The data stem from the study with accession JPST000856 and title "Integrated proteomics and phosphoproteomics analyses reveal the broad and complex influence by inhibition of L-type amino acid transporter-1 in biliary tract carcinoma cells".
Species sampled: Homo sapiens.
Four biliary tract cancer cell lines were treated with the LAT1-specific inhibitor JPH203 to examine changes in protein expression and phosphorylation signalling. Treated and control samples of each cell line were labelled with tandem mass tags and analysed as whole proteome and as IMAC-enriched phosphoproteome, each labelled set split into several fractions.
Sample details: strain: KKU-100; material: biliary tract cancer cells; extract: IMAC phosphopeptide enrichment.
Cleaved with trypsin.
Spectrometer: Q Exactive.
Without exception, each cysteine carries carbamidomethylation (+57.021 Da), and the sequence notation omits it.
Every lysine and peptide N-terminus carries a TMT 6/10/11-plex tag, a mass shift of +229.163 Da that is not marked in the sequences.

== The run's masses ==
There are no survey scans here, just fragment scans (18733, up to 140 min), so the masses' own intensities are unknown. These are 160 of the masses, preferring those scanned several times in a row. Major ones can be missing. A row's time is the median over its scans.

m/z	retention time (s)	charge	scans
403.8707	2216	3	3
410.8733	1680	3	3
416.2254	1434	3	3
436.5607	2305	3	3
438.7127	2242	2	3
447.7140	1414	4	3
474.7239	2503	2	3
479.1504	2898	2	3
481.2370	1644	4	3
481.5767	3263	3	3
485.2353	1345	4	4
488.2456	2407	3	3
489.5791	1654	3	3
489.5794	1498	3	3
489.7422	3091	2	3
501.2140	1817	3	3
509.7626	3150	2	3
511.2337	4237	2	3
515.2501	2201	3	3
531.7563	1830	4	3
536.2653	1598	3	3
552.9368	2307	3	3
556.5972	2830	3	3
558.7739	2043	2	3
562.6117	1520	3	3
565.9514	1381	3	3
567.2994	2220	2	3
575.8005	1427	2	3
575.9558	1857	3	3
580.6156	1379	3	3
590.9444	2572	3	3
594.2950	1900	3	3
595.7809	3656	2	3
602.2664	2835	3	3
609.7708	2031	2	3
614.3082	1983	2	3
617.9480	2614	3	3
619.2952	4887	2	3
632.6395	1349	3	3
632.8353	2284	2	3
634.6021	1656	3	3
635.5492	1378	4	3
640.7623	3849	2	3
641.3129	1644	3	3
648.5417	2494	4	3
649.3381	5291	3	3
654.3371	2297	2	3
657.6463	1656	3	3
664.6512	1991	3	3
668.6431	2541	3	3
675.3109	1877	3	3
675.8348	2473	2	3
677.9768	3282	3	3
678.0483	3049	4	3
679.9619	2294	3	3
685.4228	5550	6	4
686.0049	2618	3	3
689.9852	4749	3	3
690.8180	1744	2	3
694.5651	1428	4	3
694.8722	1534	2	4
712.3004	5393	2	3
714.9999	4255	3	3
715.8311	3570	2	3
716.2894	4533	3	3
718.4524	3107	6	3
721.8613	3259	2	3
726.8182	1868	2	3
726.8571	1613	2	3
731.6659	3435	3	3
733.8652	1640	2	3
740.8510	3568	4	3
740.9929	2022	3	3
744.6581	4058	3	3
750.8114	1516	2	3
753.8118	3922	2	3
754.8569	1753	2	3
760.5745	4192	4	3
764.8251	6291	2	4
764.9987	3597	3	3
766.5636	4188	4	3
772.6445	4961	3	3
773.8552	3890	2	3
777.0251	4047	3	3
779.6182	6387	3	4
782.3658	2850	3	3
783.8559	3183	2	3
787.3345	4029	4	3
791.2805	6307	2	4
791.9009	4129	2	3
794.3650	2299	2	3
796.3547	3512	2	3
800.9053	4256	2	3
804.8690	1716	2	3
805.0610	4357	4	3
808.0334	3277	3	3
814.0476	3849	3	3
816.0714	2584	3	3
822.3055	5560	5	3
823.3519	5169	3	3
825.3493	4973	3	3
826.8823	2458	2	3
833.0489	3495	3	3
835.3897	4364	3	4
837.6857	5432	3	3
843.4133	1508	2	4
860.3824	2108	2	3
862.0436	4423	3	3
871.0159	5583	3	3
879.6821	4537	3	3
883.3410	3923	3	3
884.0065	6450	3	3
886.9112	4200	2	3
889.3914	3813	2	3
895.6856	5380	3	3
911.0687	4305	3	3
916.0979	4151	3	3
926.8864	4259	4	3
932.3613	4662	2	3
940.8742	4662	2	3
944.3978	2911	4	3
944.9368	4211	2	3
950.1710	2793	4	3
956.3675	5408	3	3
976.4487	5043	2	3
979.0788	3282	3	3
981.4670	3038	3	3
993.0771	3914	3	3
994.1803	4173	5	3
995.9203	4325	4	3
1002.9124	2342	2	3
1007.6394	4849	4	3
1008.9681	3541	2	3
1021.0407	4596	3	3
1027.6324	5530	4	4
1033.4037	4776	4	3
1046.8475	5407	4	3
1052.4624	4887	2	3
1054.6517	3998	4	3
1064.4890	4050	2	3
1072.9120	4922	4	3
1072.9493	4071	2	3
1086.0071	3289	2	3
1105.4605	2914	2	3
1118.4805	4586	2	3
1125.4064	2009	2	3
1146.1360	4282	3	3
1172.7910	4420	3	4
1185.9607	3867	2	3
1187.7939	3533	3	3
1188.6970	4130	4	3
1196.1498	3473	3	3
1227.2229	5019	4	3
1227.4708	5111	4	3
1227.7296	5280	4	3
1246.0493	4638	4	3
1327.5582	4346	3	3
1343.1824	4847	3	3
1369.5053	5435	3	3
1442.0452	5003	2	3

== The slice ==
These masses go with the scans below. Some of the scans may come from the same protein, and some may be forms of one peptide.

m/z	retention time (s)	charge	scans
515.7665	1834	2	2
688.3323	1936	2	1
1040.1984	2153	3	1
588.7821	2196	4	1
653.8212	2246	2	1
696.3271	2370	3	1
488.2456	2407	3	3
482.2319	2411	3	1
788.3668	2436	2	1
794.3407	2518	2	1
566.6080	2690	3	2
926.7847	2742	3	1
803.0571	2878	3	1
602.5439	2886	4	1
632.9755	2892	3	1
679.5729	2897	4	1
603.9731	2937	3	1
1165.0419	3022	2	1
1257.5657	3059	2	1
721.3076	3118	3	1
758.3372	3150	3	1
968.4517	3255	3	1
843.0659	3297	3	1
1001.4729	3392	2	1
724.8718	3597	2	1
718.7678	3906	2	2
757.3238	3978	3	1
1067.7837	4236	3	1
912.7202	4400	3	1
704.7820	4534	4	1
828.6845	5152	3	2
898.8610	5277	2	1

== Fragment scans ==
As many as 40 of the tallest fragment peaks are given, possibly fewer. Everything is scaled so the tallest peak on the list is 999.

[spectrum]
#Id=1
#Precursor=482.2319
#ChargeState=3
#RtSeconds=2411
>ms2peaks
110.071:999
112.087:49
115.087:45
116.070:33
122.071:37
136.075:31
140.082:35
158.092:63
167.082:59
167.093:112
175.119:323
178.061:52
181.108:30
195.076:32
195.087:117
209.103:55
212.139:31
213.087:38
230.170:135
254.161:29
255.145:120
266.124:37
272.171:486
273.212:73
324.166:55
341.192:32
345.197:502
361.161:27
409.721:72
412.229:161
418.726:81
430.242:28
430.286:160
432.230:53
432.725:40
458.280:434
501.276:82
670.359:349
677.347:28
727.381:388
Hits:
1) DLPDGHAAS[Phospho]PR - very high
Identified fragments:
110.07  imm(H)
112.09  imm(R-17)
158.09  y1-17
167.09  int. GH-28
175.12  y1
181.11  int. HA-28
195.09  int. GH
209.10  int. HA
213.09  int. PD
230.17  intact tag
254.16  y2-18
255.15  y2-17
266.12  int. GHA
272.17  y2
341.19  y3-98
345.20  b1
412.23  y4-98
430.29  a2
432.73  b6^2
458.28  b2
670.36  b4
677.35  y7-98
727.38  b5

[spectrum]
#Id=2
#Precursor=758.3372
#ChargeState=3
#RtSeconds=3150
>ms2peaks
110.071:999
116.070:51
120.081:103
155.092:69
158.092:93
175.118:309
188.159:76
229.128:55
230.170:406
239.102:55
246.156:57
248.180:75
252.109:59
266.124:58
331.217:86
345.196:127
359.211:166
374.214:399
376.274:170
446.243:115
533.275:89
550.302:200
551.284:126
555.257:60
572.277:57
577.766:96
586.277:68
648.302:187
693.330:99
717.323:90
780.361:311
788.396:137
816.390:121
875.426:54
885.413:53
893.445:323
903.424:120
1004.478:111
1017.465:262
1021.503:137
Hits:
1) ESSN[Deamidated]S[Phospho]VSNHQLSGFDQAR - high
Identified fragments:
110.07  imm(H)
120.08  imm(F)
158.09  y1-17
175.12  y1
229.13  y2-17
230.17  intact tag
246.16  y2
252.11  int. NH
266.12  int. HQ
331.22  a1
359.21  b1
374.21  y3
446.24  b2
533.28  b3
577.77  b9-98^2
648.30  b4
693.33  y6
717.32  b5-98
780.36  y7
816.39  b6-98
875.43  y8-18
893.45  y8
903.42  b7-98
1004.48  y9-17
1017.47  b8-98
1021.50  y9

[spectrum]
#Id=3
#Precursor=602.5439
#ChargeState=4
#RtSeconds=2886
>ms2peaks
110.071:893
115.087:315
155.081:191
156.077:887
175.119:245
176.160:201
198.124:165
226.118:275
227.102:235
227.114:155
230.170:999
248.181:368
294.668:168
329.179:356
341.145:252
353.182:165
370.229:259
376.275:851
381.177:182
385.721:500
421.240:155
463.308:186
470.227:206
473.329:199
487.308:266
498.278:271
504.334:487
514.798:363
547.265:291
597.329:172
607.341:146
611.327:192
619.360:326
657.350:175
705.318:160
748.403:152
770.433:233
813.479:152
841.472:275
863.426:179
Hits:
1) SRDS[Phospho]LAPGPEPQDEDQK - high
2) S[Phospho]RDSLAPGPEPQDEDQK - very low
Too few site-determining ions to place the modification firmly.
Identified fragments, taking the likeliest candidate:
155.08  int. PG
198.12  int. PQ-28
226.12  int. PQ
227.10  int. PE
230.17  intact tag
294.67  b3^2
329.18  b4-98^2
341.15  int. PQD
376.28  y1
381.18  int. PGPE
385.72  b5-98^2
421.24  b6-98^2
470.23  b6^2
487.31  y2-17
498.28  b8-98^2
504.33  y2
547.27  b8^2
611.33  b10-98^2
619.36  y3
657.35  b4-98
748.40  y4
770.43  b5-98
841.47  b6-98
863.43  y5

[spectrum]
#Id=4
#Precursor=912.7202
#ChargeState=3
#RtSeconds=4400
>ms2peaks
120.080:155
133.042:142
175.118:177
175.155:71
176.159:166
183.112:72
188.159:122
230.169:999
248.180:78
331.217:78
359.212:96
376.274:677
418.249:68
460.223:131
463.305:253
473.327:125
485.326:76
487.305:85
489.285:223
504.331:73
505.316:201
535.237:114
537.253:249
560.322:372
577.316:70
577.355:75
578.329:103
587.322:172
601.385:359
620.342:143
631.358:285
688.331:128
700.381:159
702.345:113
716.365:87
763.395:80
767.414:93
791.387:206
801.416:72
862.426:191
Hits:
1) TSAAACAVT[Phospho]DLS[Phospho]DDSDFDEK - low
2) TSAAACAVT[Phospho]DLSDDS[Phospho]DFDEK - very low
3) TSAAACAVTDLS[Phospho]DDS[Phospho]DFDEK - very low
Too few site-determining ions to place the modification firmly.
Identified fragments, taking the likeliest candidate:
120.08  imm(F)
133.04  imm(C(cam))
230.17  intact tag
331.22  b1
376.27  y1
418.25  b2
487.31  y2-18
489.29  b3
505.32  y2
560.32  b4
620.34  y3
631.36  b5
763.40  a6
767.41  y4
791.39  b6
862.43  b7

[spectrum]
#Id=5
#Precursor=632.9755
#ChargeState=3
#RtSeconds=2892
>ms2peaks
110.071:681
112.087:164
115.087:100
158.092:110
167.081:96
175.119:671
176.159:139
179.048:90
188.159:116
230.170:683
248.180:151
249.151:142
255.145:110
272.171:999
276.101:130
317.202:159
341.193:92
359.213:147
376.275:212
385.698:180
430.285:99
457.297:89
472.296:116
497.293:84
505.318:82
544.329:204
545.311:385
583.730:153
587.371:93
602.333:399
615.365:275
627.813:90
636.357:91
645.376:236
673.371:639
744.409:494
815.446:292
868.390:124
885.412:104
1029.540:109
Hits:
1) SLDGAAAVDSADRS[Phospho]PR - very high
Identified fragments:
112.09  imm(R-17)
158.09  y1-17
175.12  y1
230.17  intact tag
249.15  y4-98^2
255.15  y2-17
272.17  y2
317.20  b1
341.19  y3-98
385.70  y7-98^2
430.29  b2
497.29  y4-98
545.31  b3
602.33  b4
627.81  y13-98^2
645.38  a5
673.37  b5
744.41  b6
815.45  b7
885.41  y8-98
1029.54  b9

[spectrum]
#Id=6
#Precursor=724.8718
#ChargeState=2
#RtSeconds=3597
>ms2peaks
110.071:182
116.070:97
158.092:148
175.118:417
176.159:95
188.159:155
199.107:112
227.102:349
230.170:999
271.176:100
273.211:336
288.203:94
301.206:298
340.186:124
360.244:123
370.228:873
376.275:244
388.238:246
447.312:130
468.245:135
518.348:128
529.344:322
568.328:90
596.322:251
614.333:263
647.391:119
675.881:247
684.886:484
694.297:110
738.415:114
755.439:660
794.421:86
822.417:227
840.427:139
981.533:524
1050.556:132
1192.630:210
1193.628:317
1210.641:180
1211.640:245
Hits:
1) AS[Phospho]PEPELQLR - very high
Identified fragments:
158.09  y1-17
175.12  y1
199.11  int. PE-28
227.10  int. PE
230.17  intact tag
271.18  y2-17
273.21  a1
288.20  y2
301.21  b1
340.19  int. PEL
370.23  b2-98
468.25  int. PELQ
529.34  y4
596.32  b4-98
675.88  precursor-98^2
694.30  b4
738.42  y6-17
755.44  y6
822.42  b6-98
981.53  y8
1050.56  y9-98

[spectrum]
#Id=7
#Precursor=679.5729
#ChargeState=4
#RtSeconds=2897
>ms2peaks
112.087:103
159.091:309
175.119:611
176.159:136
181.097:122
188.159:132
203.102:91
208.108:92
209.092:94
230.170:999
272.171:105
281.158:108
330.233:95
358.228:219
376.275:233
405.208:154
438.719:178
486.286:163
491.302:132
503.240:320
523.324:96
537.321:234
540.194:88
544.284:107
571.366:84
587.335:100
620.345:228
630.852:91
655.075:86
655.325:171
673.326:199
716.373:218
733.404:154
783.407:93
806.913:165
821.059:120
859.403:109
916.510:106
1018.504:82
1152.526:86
Hits:
1) QQTEKPES[Phospho]EDEWERTER - very high
Identified fragments:
112.09  imm(R-17)
159.09  imm(W)
175.12  y1
230.17  intact tag
281.16  y4^2
330.23  a1
358.23  b1
405.21  y3
438.72  y6^2
486.29  b2
503.24  y7^2
537.32  b5^2
544.28  y4-17
587.34  b3
655.08  precursor-98^4
655.33  precursor-98^4+i
673.33  y5-17
716.37  b4
806.91  b10-98^2
859.40  y6-17

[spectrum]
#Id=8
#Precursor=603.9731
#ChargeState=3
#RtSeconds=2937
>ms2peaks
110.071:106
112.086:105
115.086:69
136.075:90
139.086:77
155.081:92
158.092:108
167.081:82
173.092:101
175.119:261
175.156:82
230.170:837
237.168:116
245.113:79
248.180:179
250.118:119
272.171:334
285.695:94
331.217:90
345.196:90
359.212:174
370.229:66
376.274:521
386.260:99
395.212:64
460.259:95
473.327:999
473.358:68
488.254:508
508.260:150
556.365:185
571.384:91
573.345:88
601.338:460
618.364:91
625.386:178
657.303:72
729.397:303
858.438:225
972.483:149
Hits:
1) EELQENPST[Phospho]PK - high
2) EELQENPS[Phospho]TPK - very low
Too few site-determining ions to place the modification firmly.
Identified fragments, taking the likeliest candidate:
230.17  intact tag
237.17  y2^2
331.22  a1
359.21  b1
376.27  y1
460.26  a2
473.33  y2
488.25  b2
556.37  y3-98
573.35  a3
601.34  b3
729.40  b4
858.44  b5
972.48  b6

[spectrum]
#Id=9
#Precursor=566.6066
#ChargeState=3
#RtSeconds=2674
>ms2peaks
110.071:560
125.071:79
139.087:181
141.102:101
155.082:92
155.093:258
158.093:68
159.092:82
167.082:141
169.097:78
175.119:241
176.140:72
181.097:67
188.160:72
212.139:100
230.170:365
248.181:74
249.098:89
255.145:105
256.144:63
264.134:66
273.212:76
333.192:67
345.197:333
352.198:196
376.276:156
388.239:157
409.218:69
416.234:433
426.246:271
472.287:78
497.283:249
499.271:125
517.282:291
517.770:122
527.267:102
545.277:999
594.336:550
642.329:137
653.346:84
Hits:
1) DAEPPSPT[Phospho]PAGPPR - low
2) DAEPPS[Phospho]PTPAGPPR - low
Too few site-determining ions to place the modification firmly.
Identified fragments, taking the likeliest candidate:
141.10  int. PA-28
155.08  int. GP
158.09  y1-17
169.10  int. PA
175.12  y1
230.17  intact tag
255.15  y2-17
345.20  b1
352.20  y3-17
388.24  a2
409.22  y4-17
416.23  b2
426.25  y4
497.28  y5
517.28  a3
527.27  b3-18
545.28  b3
594.34  y6
642.33  b4

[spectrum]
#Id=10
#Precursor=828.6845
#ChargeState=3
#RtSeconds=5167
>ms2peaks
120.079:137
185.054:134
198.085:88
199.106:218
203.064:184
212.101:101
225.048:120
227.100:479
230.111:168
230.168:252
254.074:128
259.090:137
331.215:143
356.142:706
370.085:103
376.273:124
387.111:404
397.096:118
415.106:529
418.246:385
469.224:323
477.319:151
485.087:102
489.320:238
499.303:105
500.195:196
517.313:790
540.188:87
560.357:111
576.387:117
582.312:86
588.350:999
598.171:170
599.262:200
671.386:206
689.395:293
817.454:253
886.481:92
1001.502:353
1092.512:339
Hits: not identified

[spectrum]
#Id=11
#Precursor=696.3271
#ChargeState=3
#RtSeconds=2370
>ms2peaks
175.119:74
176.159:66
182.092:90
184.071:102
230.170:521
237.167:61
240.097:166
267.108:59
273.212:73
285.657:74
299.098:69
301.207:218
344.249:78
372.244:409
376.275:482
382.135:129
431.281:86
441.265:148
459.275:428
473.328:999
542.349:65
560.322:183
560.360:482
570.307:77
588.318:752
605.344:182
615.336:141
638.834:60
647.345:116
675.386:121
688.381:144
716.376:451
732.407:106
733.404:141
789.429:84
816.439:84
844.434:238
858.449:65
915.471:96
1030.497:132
Hits:
1) AASEQQADTS[Phospho]GGDSPK - moderate
2) AASEQQADT[Phospho]SGGDSPK - very low
Too few site-determining ions to place the modification firmly.
Identified fragments, taking the likeliest candidate:
230.17  intact tag
237.17  y2^2
273.21  a1
301.21  b1
344.25  a2
372.24  b2
376.28  y1
431.28  a3
441.27  b3-18
459.28  b3
473.33  y2
542.35  y3-18
560.32  a4
560.36  y3
570.31  b4-18
588.32  b4
675.39  y4
688.38  a5
716.38  b5
732.41  y5
789.43  y6
816.44  a6
844.43  b6
858.45  y7-98
915.47  b7
1030.50  b8

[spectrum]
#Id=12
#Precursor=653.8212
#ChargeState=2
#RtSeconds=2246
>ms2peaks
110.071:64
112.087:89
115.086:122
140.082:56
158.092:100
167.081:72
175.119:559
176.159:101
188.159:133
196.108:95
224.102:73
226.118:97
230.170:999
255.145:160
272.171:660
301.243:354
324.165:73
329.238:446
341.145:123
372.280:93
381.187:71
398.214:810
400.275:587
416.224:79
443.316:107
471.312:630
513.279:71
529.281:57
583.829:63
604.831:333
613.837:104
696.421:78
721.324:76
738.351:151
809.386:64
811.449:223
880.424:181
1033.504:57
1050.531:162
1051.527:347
Hits:
1) VAAPQDGS[Phospho]PR - very high
Identified fragments:
112.09  imm(R-17)
158.09  y1-17
175.12  y1
226.12  int. PQ
230.17  intact tag
255.15  y2-17
272.17  y2
301.24  a1
329.24  b1
341.15  int. PQD
372.28  a2
398.21  y4-98
400.28  b2
443.32  a3
471.31  b3
604.83  precursor-98^2
696.42  b5
738.35  y7-98
809.39  y8-98
811.45  b6
880.42  y9-98

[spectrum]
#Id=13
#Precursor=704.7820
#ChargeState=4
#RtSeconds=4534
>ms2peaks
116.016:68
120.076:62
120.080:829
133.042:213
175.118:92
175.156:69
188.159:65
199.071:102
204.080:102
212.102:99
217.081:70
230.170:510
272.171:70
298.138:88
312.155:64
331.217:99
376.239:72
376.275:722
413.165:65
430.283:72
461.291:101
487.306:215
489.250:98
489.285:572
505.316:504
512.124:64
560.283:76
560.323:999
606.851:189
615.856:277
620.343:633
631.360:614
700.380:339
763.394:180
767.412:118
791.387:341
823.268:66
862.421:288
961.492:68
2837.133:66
Hits:
1) TSAAACAVT[Phospho]DLS[Phospho]DDS[Phospho]DFDEK - high
Identified fragments:
120.08  imm(F)
133.04  imm(C(cam))
230.17  intact tag
331.22  b1
376.28  y1
461.29  a3
487.31  y2-18
489.29  b3
505.32  y2
560.32  b4
620.34  y3
631.36  b5
763.39  a6
767.41  y4
791.39  b6
862.42  b7
961.49  b8

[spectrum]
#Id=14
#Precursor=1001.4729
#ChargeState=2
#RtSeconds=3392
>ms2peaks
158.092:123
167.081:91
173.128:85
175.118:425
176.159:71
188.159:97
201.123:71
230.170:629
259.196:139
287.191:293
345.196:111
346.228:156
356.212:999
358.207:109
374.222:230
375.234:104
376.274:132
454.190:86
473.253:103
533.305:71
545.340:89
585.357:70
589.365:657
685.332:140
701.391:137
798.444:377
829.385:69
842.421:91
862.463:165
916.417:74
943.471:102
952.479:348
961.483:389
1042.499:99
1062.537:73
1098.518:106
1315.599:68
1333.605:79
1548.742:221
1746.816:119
Hits:
1) GS[Phospho]PSGGSTAEASDTLSIR - high
Identified fragments:
158.09  y1-17
173.13  int. LS-28
175.12  y1
201.12  int. LS
230.17  intact tag
259.20  a1
287.19  b1
356.21  b2-98
358.21  y3-17
375.23  y3
454.19  b2
589.37  y5
842.42  b8-98
862.46  y8
952.48  precursor-98^2
1042.50  b10-98
1062.54  y10
1315.60  b13-98
1548.74  y16

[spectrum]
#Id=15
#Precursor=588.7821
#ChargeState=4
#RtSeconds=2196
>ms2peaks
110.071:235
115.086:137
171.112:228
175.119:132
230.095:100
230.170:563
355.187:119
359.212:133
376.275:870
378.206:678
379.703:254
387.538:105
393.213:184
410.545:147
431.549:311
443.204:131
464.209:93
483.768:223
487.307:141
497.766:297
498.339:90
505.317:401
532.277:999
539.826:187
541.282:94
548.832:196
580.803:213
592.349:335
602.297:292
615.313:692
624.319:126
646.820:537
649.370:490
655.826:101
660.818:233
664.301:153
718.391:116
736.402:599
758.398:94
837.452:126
Hits:
1) EQDRVHS[Phospho]PCPTSGSEK - very high
Identified fragments:
110.07  imm(H)
230.17  intact tag
359.21  b1
376.28  y1
379.70  b4^2
487.31  y2-18
497.77  b6^2
505.32  y2
532.28  b7-98^2
580.80  b8-98^2
592.35  y3
602.30  b3
649.37  y4
660.82  b9-98^2
718.39  y5-18
736.40  y5
758.40  b4
837.45  y6

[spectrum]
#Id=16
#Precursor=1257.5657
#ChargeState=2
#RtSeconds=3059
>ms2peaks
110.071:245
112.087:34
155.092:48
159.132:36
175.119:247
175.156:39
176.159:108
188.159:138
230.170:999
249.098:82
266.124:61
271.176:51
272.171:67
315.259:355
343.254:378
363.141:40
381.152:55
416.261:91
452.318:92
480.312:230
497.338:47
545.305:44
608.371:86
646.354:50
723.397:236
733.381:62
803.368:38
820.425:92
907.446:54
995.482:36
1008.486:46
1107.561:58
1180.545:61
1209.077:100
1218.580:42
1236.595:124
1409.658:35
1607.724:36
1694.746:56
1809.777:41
Hits:
1) IHQDSES[Phospho]GDELSSSSTEQIR - low
2) IHQDS[Phospho]ESGDELSSSSTEQIR - low
Too few site-determining ions to place the modification firmly.
Identified fragments, taking the likeliest candidate:
110.07  imm(H)
112.09  imm(R-17)
175.12  y1
230.17  intact tag
266.12  int. HQ
271.18  y2-17
315.26  a1
343.25  b1
381.15  int. HQD
416.26  y3
452.32  a2
480.31  b2
545.31  y4
608.37  b3
646.35  y5
723.40  b4
733.38  y6
907.45  y8
1008.49  b7-98
1107.56  y10
1180.55  b9-98
1236.60  y11

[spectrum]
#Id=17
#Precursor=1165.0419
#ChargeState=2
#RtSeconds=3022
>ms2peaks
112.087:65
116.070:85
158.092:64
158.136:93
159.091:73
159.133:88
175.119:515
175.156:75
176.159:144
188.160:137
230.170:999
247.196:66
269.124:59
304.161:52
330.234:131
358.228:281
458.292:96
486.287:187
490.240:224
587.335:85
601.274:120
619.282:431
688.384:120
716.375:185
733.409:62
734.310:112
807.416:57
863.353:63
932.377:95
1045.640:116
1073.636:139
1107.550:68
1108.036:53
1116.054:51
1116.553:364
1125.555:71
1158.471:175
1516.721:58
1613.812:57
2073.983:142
Compared with scan 7, this peptide measures about 386.19 Da lighter. Shared peaks include that scan's b1, b2, b3, b4 and y1.
Hits:
1) QQTEKPES[Phospho]EDEWER - very high
Identified fragments:
112.09  imm(R-17)
158.09  y1-17
159.09  imm(W)
175.12  y1
230.17  intact tag
304.16  y2
330.23  a1
358.23  b1
458.29  a2
486.29  b2
490.24  y3
587.34  b3
601.27  y4-18
619.28  y4
688.38  a4
716.38  b4
734.31  y5
863.35  y6
932.38  y7-98
1045.64  a5
1073.64  b5
1116.05  precursor-98^2
1158.47  y9-98

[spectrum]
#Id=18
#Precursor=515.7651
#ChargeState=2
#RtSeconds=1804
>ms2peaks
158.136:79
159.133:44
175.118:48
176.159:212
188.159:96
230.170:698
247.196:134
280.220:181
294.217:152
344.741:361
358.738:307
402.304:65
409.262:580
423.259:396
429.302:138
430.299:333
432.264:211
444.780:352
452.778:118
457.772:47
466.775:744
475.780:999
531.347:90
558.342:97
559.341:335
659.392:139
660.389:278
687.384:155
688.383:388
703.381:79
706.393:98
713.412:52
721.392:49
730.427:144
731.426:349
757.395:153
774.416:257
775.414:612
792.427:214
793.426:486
Hits: unknown

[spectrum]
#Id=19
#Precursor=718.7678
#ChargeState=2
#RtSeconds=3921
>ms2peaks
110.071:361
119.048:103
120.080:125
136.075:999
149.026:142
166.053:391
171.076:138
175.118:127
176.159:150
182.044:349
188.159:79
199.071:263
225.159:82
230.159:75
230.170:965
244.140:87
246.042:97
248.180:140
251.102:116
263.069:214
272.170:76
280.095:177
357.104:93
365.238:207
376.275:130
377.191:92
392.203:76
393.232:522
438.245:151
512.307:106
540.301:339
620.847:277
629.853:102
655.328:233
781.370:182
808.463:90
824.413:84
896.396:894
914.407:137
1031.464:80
Hits:
1) YFDS[Phospho]GDYNM[Oxidation] - high
2) YFDSGDY[Phospho]NM[Oxidation] - very low
Too few site-determining ions to place the modification firmly.
Identified fragments, taking the likeliest candidate:
120.08  imm(F)
136.08  imm(Y)
166.05  y1
230.17  intact tag
263.07  y2-17
280.10  y2
365.24  a1
393.23  b1
512.31  a2
540.30  b2
655.33  b3
781.37  b5-98
896.40  b6-98

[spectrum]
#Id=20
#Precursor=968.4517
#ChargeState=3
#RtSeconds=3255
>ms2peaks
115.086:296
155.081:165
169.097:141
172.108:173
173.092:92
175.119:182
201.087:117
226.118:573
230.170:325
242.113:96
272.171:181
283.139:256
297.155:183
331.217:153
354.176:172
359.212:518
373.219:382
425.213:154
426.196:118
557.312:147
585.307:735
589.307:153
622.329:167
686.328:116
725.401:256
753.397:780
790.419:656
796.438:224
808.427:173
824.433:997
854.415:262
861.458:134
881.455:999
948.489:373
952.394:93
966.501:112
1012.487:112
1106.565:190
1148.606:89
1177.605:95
Hits:
1) EPEPAAGPQAEESATVSAPAPM[Oxidation]S[Phospho]PTR - high
Identified fragments:
155.08  int. GP
169.10  int. PA
173.09  int. AT
175.12  y1
201.09  int. AE
226.12  int. PQ
230.17  intact tag
283.14  int. GPQ
297.16  int. PQA
331.22  a1
354.18  int. AGPQ
359.21  b1
373.22  y3
426.20  int. PQAE
557.31  a3
585.31  b3
686.33  y6-98
725.40  a5
753.40  b5
796.44  a6
824.43  b6
854.42  y8-98
881.46  b7
952.39  y8
1012.49  y10-98
1106.57  b9
1177.61  b10

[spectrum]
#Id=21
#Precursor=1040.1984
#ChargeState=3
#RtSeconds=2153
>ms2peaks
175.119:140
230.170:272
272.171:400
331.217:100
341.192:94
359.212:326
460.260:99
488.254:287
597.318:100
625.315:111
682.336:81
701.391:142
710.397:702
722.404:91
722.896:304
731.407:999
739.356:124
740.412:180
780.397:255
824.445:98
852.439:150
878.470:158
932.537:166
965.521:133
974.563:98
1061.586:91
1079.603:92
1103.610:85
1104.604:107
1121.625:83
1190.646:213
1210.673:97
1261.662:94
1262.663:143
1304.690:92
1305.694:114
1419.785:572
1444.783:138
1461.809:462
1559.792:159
Hits:
1) TPLHCVM[Oxidation]EVDTERAMLEKEAER - low
Identified fragments:
175.12  y1
230.17  intact tag
331.22  b1
460.26  b6-18^2
722.40  y10-18^2
722.90  y10-17^2
731.41  y10^2
1103.61  y7
1104.60  y7+i
1305.69  y9
1444.78  y10-17
1461.81  y10
1559.79  precursor^2

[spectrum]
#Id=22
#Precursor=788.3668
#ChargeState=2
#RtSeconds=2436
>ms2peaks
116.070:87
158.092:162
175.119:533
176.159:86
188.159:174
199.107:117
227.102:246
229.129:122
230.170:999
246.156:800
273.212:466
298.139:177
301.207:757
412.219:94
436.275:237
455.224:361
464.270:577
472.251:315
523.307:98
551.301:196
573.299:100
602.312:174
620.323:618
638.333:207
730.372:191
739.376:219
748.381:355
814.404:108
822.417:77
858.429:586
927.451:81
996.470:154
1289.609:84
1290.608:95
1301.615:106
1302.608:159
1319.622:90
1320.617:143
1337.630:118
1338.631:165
Hits:
1) AYSS[Phospho]PSTTPEAR - moderate
2) AYSSPST[Phospho]TPEAR - very low
3) AYSSPSTT[Phospho]PEAR - very low
Too few site-determining ions to place the modification firmly.
Identified fragments, taking the likeliest candidate:
158.09  y1-17
175.12  y1
199.11  int. TP
227.10  int. PE
229.13  y2-17
230.17  intact tag
246.16  y2
273.21  a1
298.14  int. PEA
301.21  b1
436.28  a2
455.22  y4-17
464.27  b2
472.25  y4
523.31  a3
551.30  b3
573.30  y5
620.32  b4-98
739.38  precursor-98^2
858.43  y8
927.45  y9-98

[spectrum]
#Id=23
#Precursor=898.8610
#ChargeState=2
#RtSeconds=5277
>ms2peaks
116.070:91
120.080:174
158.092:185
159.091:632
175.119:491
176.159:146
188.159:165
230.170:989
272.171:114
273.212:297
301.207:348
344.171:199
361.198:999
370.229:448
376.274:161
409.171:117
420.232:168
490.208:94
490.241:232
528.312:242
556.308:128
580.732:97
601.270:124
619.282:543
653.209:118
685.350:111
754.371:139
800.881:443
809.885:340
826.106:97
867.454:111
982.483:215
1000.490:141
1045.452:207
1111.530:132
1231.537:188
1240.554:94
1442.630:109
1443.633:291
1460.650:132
Hits:
1) AS[Phospho]WES[Phospho]LDEEWR - very high
Identified fragments:
158.09  y1-17
159.09  imm(W)
175.12  y1
230.17  intact tag
273.21  a1
301.21  b1
344.17  y2-17
361.20  y2
370.23  b2-98
490.24  y3
556.31  b3-98
601.27  y4-18
619.28  y4
685.35  b4-98
1045.45  y8-98
1231.54  y9-98

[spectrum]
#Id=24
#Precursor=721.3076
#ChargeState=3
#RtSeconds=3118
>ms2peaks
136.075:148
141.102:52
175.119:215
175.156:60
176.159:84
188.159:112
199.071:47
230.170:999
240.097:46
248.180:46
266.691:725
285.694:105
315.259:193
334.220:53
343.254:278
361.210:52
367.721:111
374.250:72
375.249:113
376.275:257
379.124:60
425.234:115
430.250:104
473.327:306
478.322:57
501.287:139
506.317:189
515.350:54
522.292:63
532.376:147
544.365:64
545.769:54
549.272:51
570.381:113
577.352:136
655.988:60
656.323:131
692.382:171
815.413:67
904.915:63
Hits:
1) LYADS[Phospho]DS[Phospho]GDDSDKR - very high
Identified fragments:
136.08  imm(Y)
175.12  y1
230.17  intact tag
266.69  y2^2
315.26  a1
343.25  b1
367.72  y4^2
425.23  y5^2
478.32  a2
506.32  b2
515.35  y2-17
532.38  y2
545.77  y8-98^2
577.35  b3
692.38  b4

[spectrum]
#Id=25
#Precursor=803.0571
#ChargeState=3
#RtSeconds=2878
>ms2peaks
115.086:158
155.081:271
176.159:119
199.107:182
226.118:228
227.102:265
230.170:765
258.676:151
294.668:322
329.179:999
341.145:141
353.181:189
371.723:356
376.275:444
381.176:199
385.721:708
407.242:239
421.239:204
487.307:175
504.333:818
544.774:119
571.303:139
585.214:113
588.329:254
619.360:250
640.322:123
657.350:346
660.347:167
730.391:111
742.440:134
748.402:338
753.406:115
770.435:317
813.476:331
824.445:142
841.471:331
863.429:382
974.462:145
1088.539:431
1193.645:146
Same neutral mass as scan 3, in a different charge state and at about the same time. Recurring here: scan 3's b3^2, y1, y2, y3, y4 and y5.
Hits:
1) SRDS[Phospho]LAPGPEPQDEDQK - very high
Identified fragments:
155.08  int. PG
199.11  int. PE-28
226.12  int. PQ
227.10  int. PE
230.17  intact tag
294.67  b3^2
329.18  b4-98^2
341.15  int. PQD
376.28  y1
381.18  int. PGPE
385.72  b5-98^2
421.24  b6-98^2
487.31  y2-17
504.33  y2
544.77  y7^2
571.30  b3-17
585.21  int. PQDED
588.33  b3
619.36  y3
657.35  b4-98
730.39  y4-18
748.40  y4
770.44  b5-98
841.47  b6-98
863.43  y5
974.46  y6-17
1088.54  y7

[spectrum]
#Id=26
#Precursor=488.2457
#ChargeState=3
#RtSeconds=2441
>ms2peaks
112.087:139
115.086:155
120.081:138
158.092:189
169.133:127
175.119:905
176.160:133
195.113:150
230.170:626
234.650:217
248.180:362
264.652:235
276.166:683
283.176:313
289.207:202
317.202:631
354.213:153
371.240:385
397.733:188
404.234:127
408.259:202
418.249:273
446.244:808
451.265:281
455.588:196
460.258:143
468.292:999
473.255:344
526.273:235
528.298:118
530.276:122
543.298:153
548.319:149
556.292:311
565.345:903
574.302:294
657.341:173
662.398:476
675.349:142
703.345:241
Hits:
1) SSS[Phospho]TEPPPPVR - moderate
2) SSST[Phospho]EPPPPVR - very low
Too few site-determining ions to place the modification firmly.
Identified fragments, taking the likeliest candidate:
112.09  imm(R-17)
158.09  y1-17
175.12  y1
195.11  int. PP
230.17  intact tag
234.65  y4^2
283.18  y5^2
289.21  a1
317.20  b1
354.21  y3-17
371.24  y3
404.23  b2
451.27  y4-17
455.59  precursor-98^3
468.29  y4
473.26  b3-98
548.32  y5-17
565.35  y5
574.30  b4-98
662.40  y6
703.35  b5-98

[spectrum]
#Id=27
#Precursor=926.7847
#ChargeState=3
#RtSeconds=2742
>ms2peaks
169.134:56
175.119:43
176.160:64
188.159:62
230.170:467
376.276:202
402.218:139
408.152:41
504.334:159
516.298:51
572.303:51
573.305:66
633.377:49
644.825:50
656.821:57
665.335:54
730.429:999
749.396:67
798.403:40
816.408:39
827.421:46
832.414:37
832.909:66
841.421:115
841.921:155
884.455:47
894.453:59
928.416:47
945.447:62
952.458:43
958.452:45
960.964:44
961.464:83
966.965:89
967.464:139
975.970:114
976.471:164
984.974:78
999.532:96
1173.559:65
Hits:
1) GDREEEVERPVSS[Phospho]PGDPEQK - high
2) GDREEEVERPVS[Phospho]SPGDPEQK - very low
Too few site-determining ions to place the modification firmly.
Identified fragments, taking the likeliest candidate:
230.17  intact tag
376.28  y1
402.22  b2
504.33  y2
633.38  y3
656.82  b9-17^2
665.34  b9^2
730.43  y4
816.41  b5
841.42  b13-98^2
841.92  b13-98^2+i
928.42  b6-17
945.45  b6
975.97  b16-98^2
976.47  b16-98^2+i
999.53  y7
1173.56  b8

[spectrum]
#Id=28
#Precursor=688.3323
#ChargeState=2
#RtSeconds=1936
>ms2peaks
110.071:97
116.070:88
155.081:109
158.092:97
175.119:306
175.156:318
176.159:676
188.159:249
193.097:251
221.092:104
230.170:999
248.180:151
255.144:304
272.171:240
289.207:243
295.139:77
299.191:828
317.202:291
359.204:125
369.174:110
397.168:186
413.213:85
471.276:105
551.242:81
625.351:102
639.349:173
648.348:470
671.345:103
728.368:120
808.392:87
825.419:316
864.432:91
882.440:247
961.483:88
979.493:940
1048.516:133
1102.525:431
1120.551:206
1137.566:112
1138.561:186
Hits:
1) S[Phospho]PGPGPSQSPR - very high
Identified fragments:
158.09  y1-17
175.12  y1
230.17  intact tag
255.14  y2-17
272.17  y2
359.20  y3
369.17  a1
397.17  b1
413.21  y8^2
551.24  b3
671.35  y6
728.37  y7
808.39  y8-17
825.42  y8
864.43  y9-18
882.44  y9
961.48  y10-18
979.49  y10

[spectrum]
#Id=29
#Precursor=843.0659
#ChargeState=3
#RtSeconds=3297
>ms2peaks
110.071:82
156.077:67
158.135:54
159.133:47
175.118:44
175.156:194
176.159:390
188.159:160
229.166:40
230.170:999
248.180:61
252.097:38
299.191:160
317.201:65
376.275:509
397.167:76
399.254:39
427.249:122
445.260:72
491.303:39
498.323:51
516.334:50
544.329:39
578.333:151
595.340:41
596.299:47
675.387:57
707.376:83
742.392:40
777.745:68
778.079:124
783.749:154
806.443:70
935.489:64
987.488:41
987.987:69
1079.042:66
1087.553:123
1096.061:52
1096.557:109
Hits:
1) S[Phospho]QVS[Phospho]EEEGKEVESDK - very high
Identified fragments:
230.17  intact tag
376.28  y1
397.17  b1
427.25  b2-98
491.30  y2
544.33  int. EGK
578.33  y3
596.30  a3
675.39  y8^2
707.38  y4
806.44  y5
935.49  y6

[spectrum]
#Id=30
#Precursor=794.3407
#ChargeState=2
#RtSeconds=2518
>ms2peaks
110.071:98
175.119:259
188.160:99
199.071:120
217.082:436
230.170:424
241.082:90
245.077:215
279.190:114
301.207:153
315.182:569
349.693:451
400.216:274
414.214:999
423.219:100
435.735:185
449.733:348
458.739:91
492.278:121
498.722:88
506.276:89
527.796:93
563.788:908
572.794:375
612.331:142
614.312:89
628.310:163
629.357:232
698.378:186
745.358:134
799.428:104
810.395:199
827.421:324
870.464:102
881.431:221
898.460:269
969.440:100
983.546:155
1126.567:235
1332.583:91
Hits:
1) ARGDS[Phospho]EALDEES - very high
Identified fragments:
217.08  y2-18
230.17  intact tag
245.08  int. DE
301.21  b1
414.21  b6-98^2
449.73  b7-98^2
498.72  b7^2
506.28  b8-98^2
563.79  b9-98^2
612.33  b4-17
628.31  b10-98^2
629.36  b4
698.38  b5-98
745.36  precursor-98^2
827.42  b6-98
898.46  b7-98
1126.57  b9-98

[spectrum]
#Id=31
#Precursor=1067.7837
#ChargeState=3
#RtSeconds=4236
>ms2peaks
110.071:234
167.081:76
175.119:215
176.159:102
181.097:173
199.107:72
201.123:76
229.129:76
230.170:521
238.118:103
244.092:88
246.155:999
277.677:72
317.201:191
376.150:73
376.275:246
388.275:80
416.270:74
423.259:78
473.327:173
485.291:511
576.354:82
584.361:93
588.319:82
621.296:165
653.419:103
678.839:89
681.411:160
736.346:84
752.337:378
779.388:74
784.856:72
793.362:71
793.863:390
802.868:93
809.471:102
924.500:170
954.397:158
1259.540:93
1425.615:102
Hits:
1) SVS[Phospho]PVQDLDDDTPPS[Phospho]PAHSDMPYDAR - moderate
2) SVS[Phospho]PVQDLDDDT[Phospho]PPSPAHSDMPYDAR - very low
Too few site-determining ions to place the modification firmly.
Identified fragments, taking the likeliest candidate:
110.07  imm(H)
175.12  y1
181.10  y3^2
199.11  int. TP
229.13  y2-17
230.17  intact tag
244.09  int. QD
246.16  y2
317.20  b1
376.15  int. PYD
388.28  a2
416.27  b2
485.29  b3-98
621.30  y5
681.41  b5-98
752.34  y6
779.39  b5
809.47  b6-98
924.50  b7-98
954.40  y8
1259.54  y11
1425.62  y13-98

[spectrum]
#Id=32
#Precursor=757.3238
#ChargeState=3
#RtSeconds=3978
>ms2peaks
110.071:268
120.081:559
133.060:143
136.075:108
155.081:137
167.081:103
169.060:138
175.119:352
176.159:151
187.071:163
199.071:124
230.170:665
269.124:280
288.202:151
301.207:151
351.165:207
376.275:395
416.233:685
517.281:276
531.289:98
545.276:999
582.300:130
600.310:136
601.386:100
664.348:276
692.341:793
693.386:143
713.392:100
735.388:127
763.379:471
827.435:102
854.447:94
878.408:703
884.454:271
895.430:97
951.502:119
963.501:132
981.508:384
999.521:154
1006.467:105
Hits:
1) ADEFADQS[Phospho]PGNLSS[Phospho]SSLR - low
2) ADEFADQS[Phospho]PGNLSSSS[Phospho]LR - very low
3) ADEFADQS[Phospho]PGNLSSS[Phospho]SLR - very low
4) ADEFADQS[Phospho]PGNLS[Phospho]SSSLR - very low
Too few site-determining ions to place the modification firmly.
Identified fragments, taking the likeliest candidate:
120.08  imm(F)
155.08  int. PG
175.12  y1
187.07  int. AD
230.17  intact tag
269.12  int. PGN
288.20  y2
301.21  b1
416.23  b2
517.28  a3
531.29  y5-98
545.28  b3
664.35  a4
692.34  b4
735.39  a5
763.38  b5
878.41  b6
999.52  y10-98
1006.47  b7

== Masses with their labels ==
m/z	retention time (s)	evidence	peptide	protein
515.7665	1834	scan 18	unlabelled	-
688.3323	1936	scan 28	S[Phospho]PGPGPSQSPR	CAMSAP3
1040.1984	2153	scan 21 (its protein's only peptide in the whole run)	TPLHCVM[Oxidation]EVDTERAMLEKEAER (only a guess)	ABCF2, if the peptide is right (rests on one peptide)
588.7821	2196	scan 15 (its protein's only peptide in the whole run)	EQDRVHS[Phospho]PCPTSGSEK	RNPC3 (rests on one peptide)
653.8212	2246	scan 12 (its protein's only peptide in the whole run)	VAAPQDGS[Phospho]PR	SRA1 (rests on one peptide)
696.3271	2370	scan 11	AASEQQADTS[Phospho]GGDSPK (site uncertain)	FOXK1
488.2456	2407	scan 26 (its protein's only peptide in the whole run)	SSS[Phospho]TEPPPPVR (site uncertain)	CPSF7 (rests on one peptide)
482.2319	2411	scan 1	DLPDGHAAS[Phospho]PR	CAMSAP3
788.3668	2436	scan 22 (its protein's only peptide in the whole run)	AYSS[Phospho]PSTTPEAR (site uncertain)	SAMD4A (rests on one peptide)
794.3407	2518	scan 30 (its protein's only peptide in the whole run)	ARGDS[Phospho]EALDEES	HDGFL2 (rests on one peptide)
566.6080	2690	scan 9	DAEPPSPT[Phospho]PAGPPR (site uncertain)	ADCY6
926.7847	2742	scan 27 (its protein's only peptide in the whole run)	GDREEEVERPVSS[Phospho]PGDPEQK (site uncertain)	ZZEF1 (rests on one peptide)
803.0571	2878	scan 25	SRDS[Phospho]LAPGPEPQDEDQK	ARHGEF10
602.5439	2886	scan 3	SRDS[Phospho]LAPGPEPQDEDQK (site uncertain)	ARHGEF10
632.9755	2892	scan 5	SLDGAAAVDSADRS[Phospho]PR	EPB41
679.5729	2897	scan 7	QQTEKPES[Phospho]EDEWERTER	DHX16
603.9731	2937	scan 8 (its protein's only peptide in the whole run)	EELQENPST[Phospho]PK (site uncertain)	TAOK2 (rests on one peptide)
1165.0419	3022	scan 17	QQTEKPES[Phospho]EDEWER	DHX16
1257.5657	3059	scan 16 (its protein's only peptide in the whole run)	IHQDSES[Phospho]GDELSSSSTEQIR (site uncertain)	ARHGAP12 (rests on one peptide)
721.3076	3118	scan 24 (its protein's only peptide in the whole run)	LYADS[Phospho]DS[Phospho]GDDSDKR	KIF1C (rests on one peptide)
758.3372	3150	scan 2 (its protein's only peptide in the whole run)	ESSN[Deamidated]S[Phospho]VSNHQLSGFDQAR	HBS1L (rests on one peptide)
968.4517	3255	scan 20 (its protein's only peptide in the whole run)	EPEPAAGPQAEESATVSAPAPM[Oxidation]S[Phospho]PTR	SCNM1 (rests on one peptide)
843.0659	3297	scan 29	S[Phospho]QVS[Phospho]EEEGKEVESDK	EPB41
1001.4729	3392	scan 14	GS[Phospho]PSGGSTAEASDTLSIR	NHSL3
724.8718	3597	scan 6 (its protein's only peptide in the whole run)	AS[Phospho]PEPELQLR	IFIH1 (rests on one peptide)
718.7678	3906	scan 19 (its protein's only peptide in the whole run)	YFDS[Phospho]GDYNM[Oxidation] (site uncertain)	ARPP19 (or a close relative) (rests on one peptide)
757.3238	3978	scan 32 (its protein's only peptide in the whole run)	ADEFADQS[Phospho]PGNLSS[Phospho]SSLR (site uncertain)	BORA (rests on one peptide)
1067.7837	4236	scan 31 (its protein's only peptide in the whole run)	SVS[Phospho]PVQDLDDDTPPS[Phospho]PAHSDMPYDAR (site uncertain)	FOXN3 (rests on one peptide)
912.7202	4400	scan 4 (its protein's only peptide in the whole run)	TSAAACAVT[Phospho]DLS[Phospho]DDSDFDEK (site uncertain)	UTP3 (rests on one peptide)
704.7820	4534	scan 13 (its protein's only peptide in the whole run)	TSAAACAVT[Phospho]DLS[Phospho]DDS[Phospho]DFDEK	UTP3 (rests on one peptide)
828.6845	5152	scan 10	unlabelled	-
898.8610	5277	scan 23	AS[Phospho]WES[Phospho]LDEEWR	CDC42EP1

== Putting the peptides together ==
- Scans 1 and 28: 2 peptides of Calmodulin-regulated spectrin-associated protein 3 (CAMSAP3, Q9P1Y5). These scans cover residues 326-336 and 769-779 of its 1249 residues.
- Scans 5 and 29: 2 peptides of Protein 4.1 (EPB41, P11171). These scans cover residues 92-106 and 542-557 of its 864 residues.
- Scans 7 and 17: 2 peptides of Pre-mRNA-splicing factor ATP-dependent RNA helicase DHX16 (DHX16, O60231). These scans cover residues 153-169 of its 1041 residues.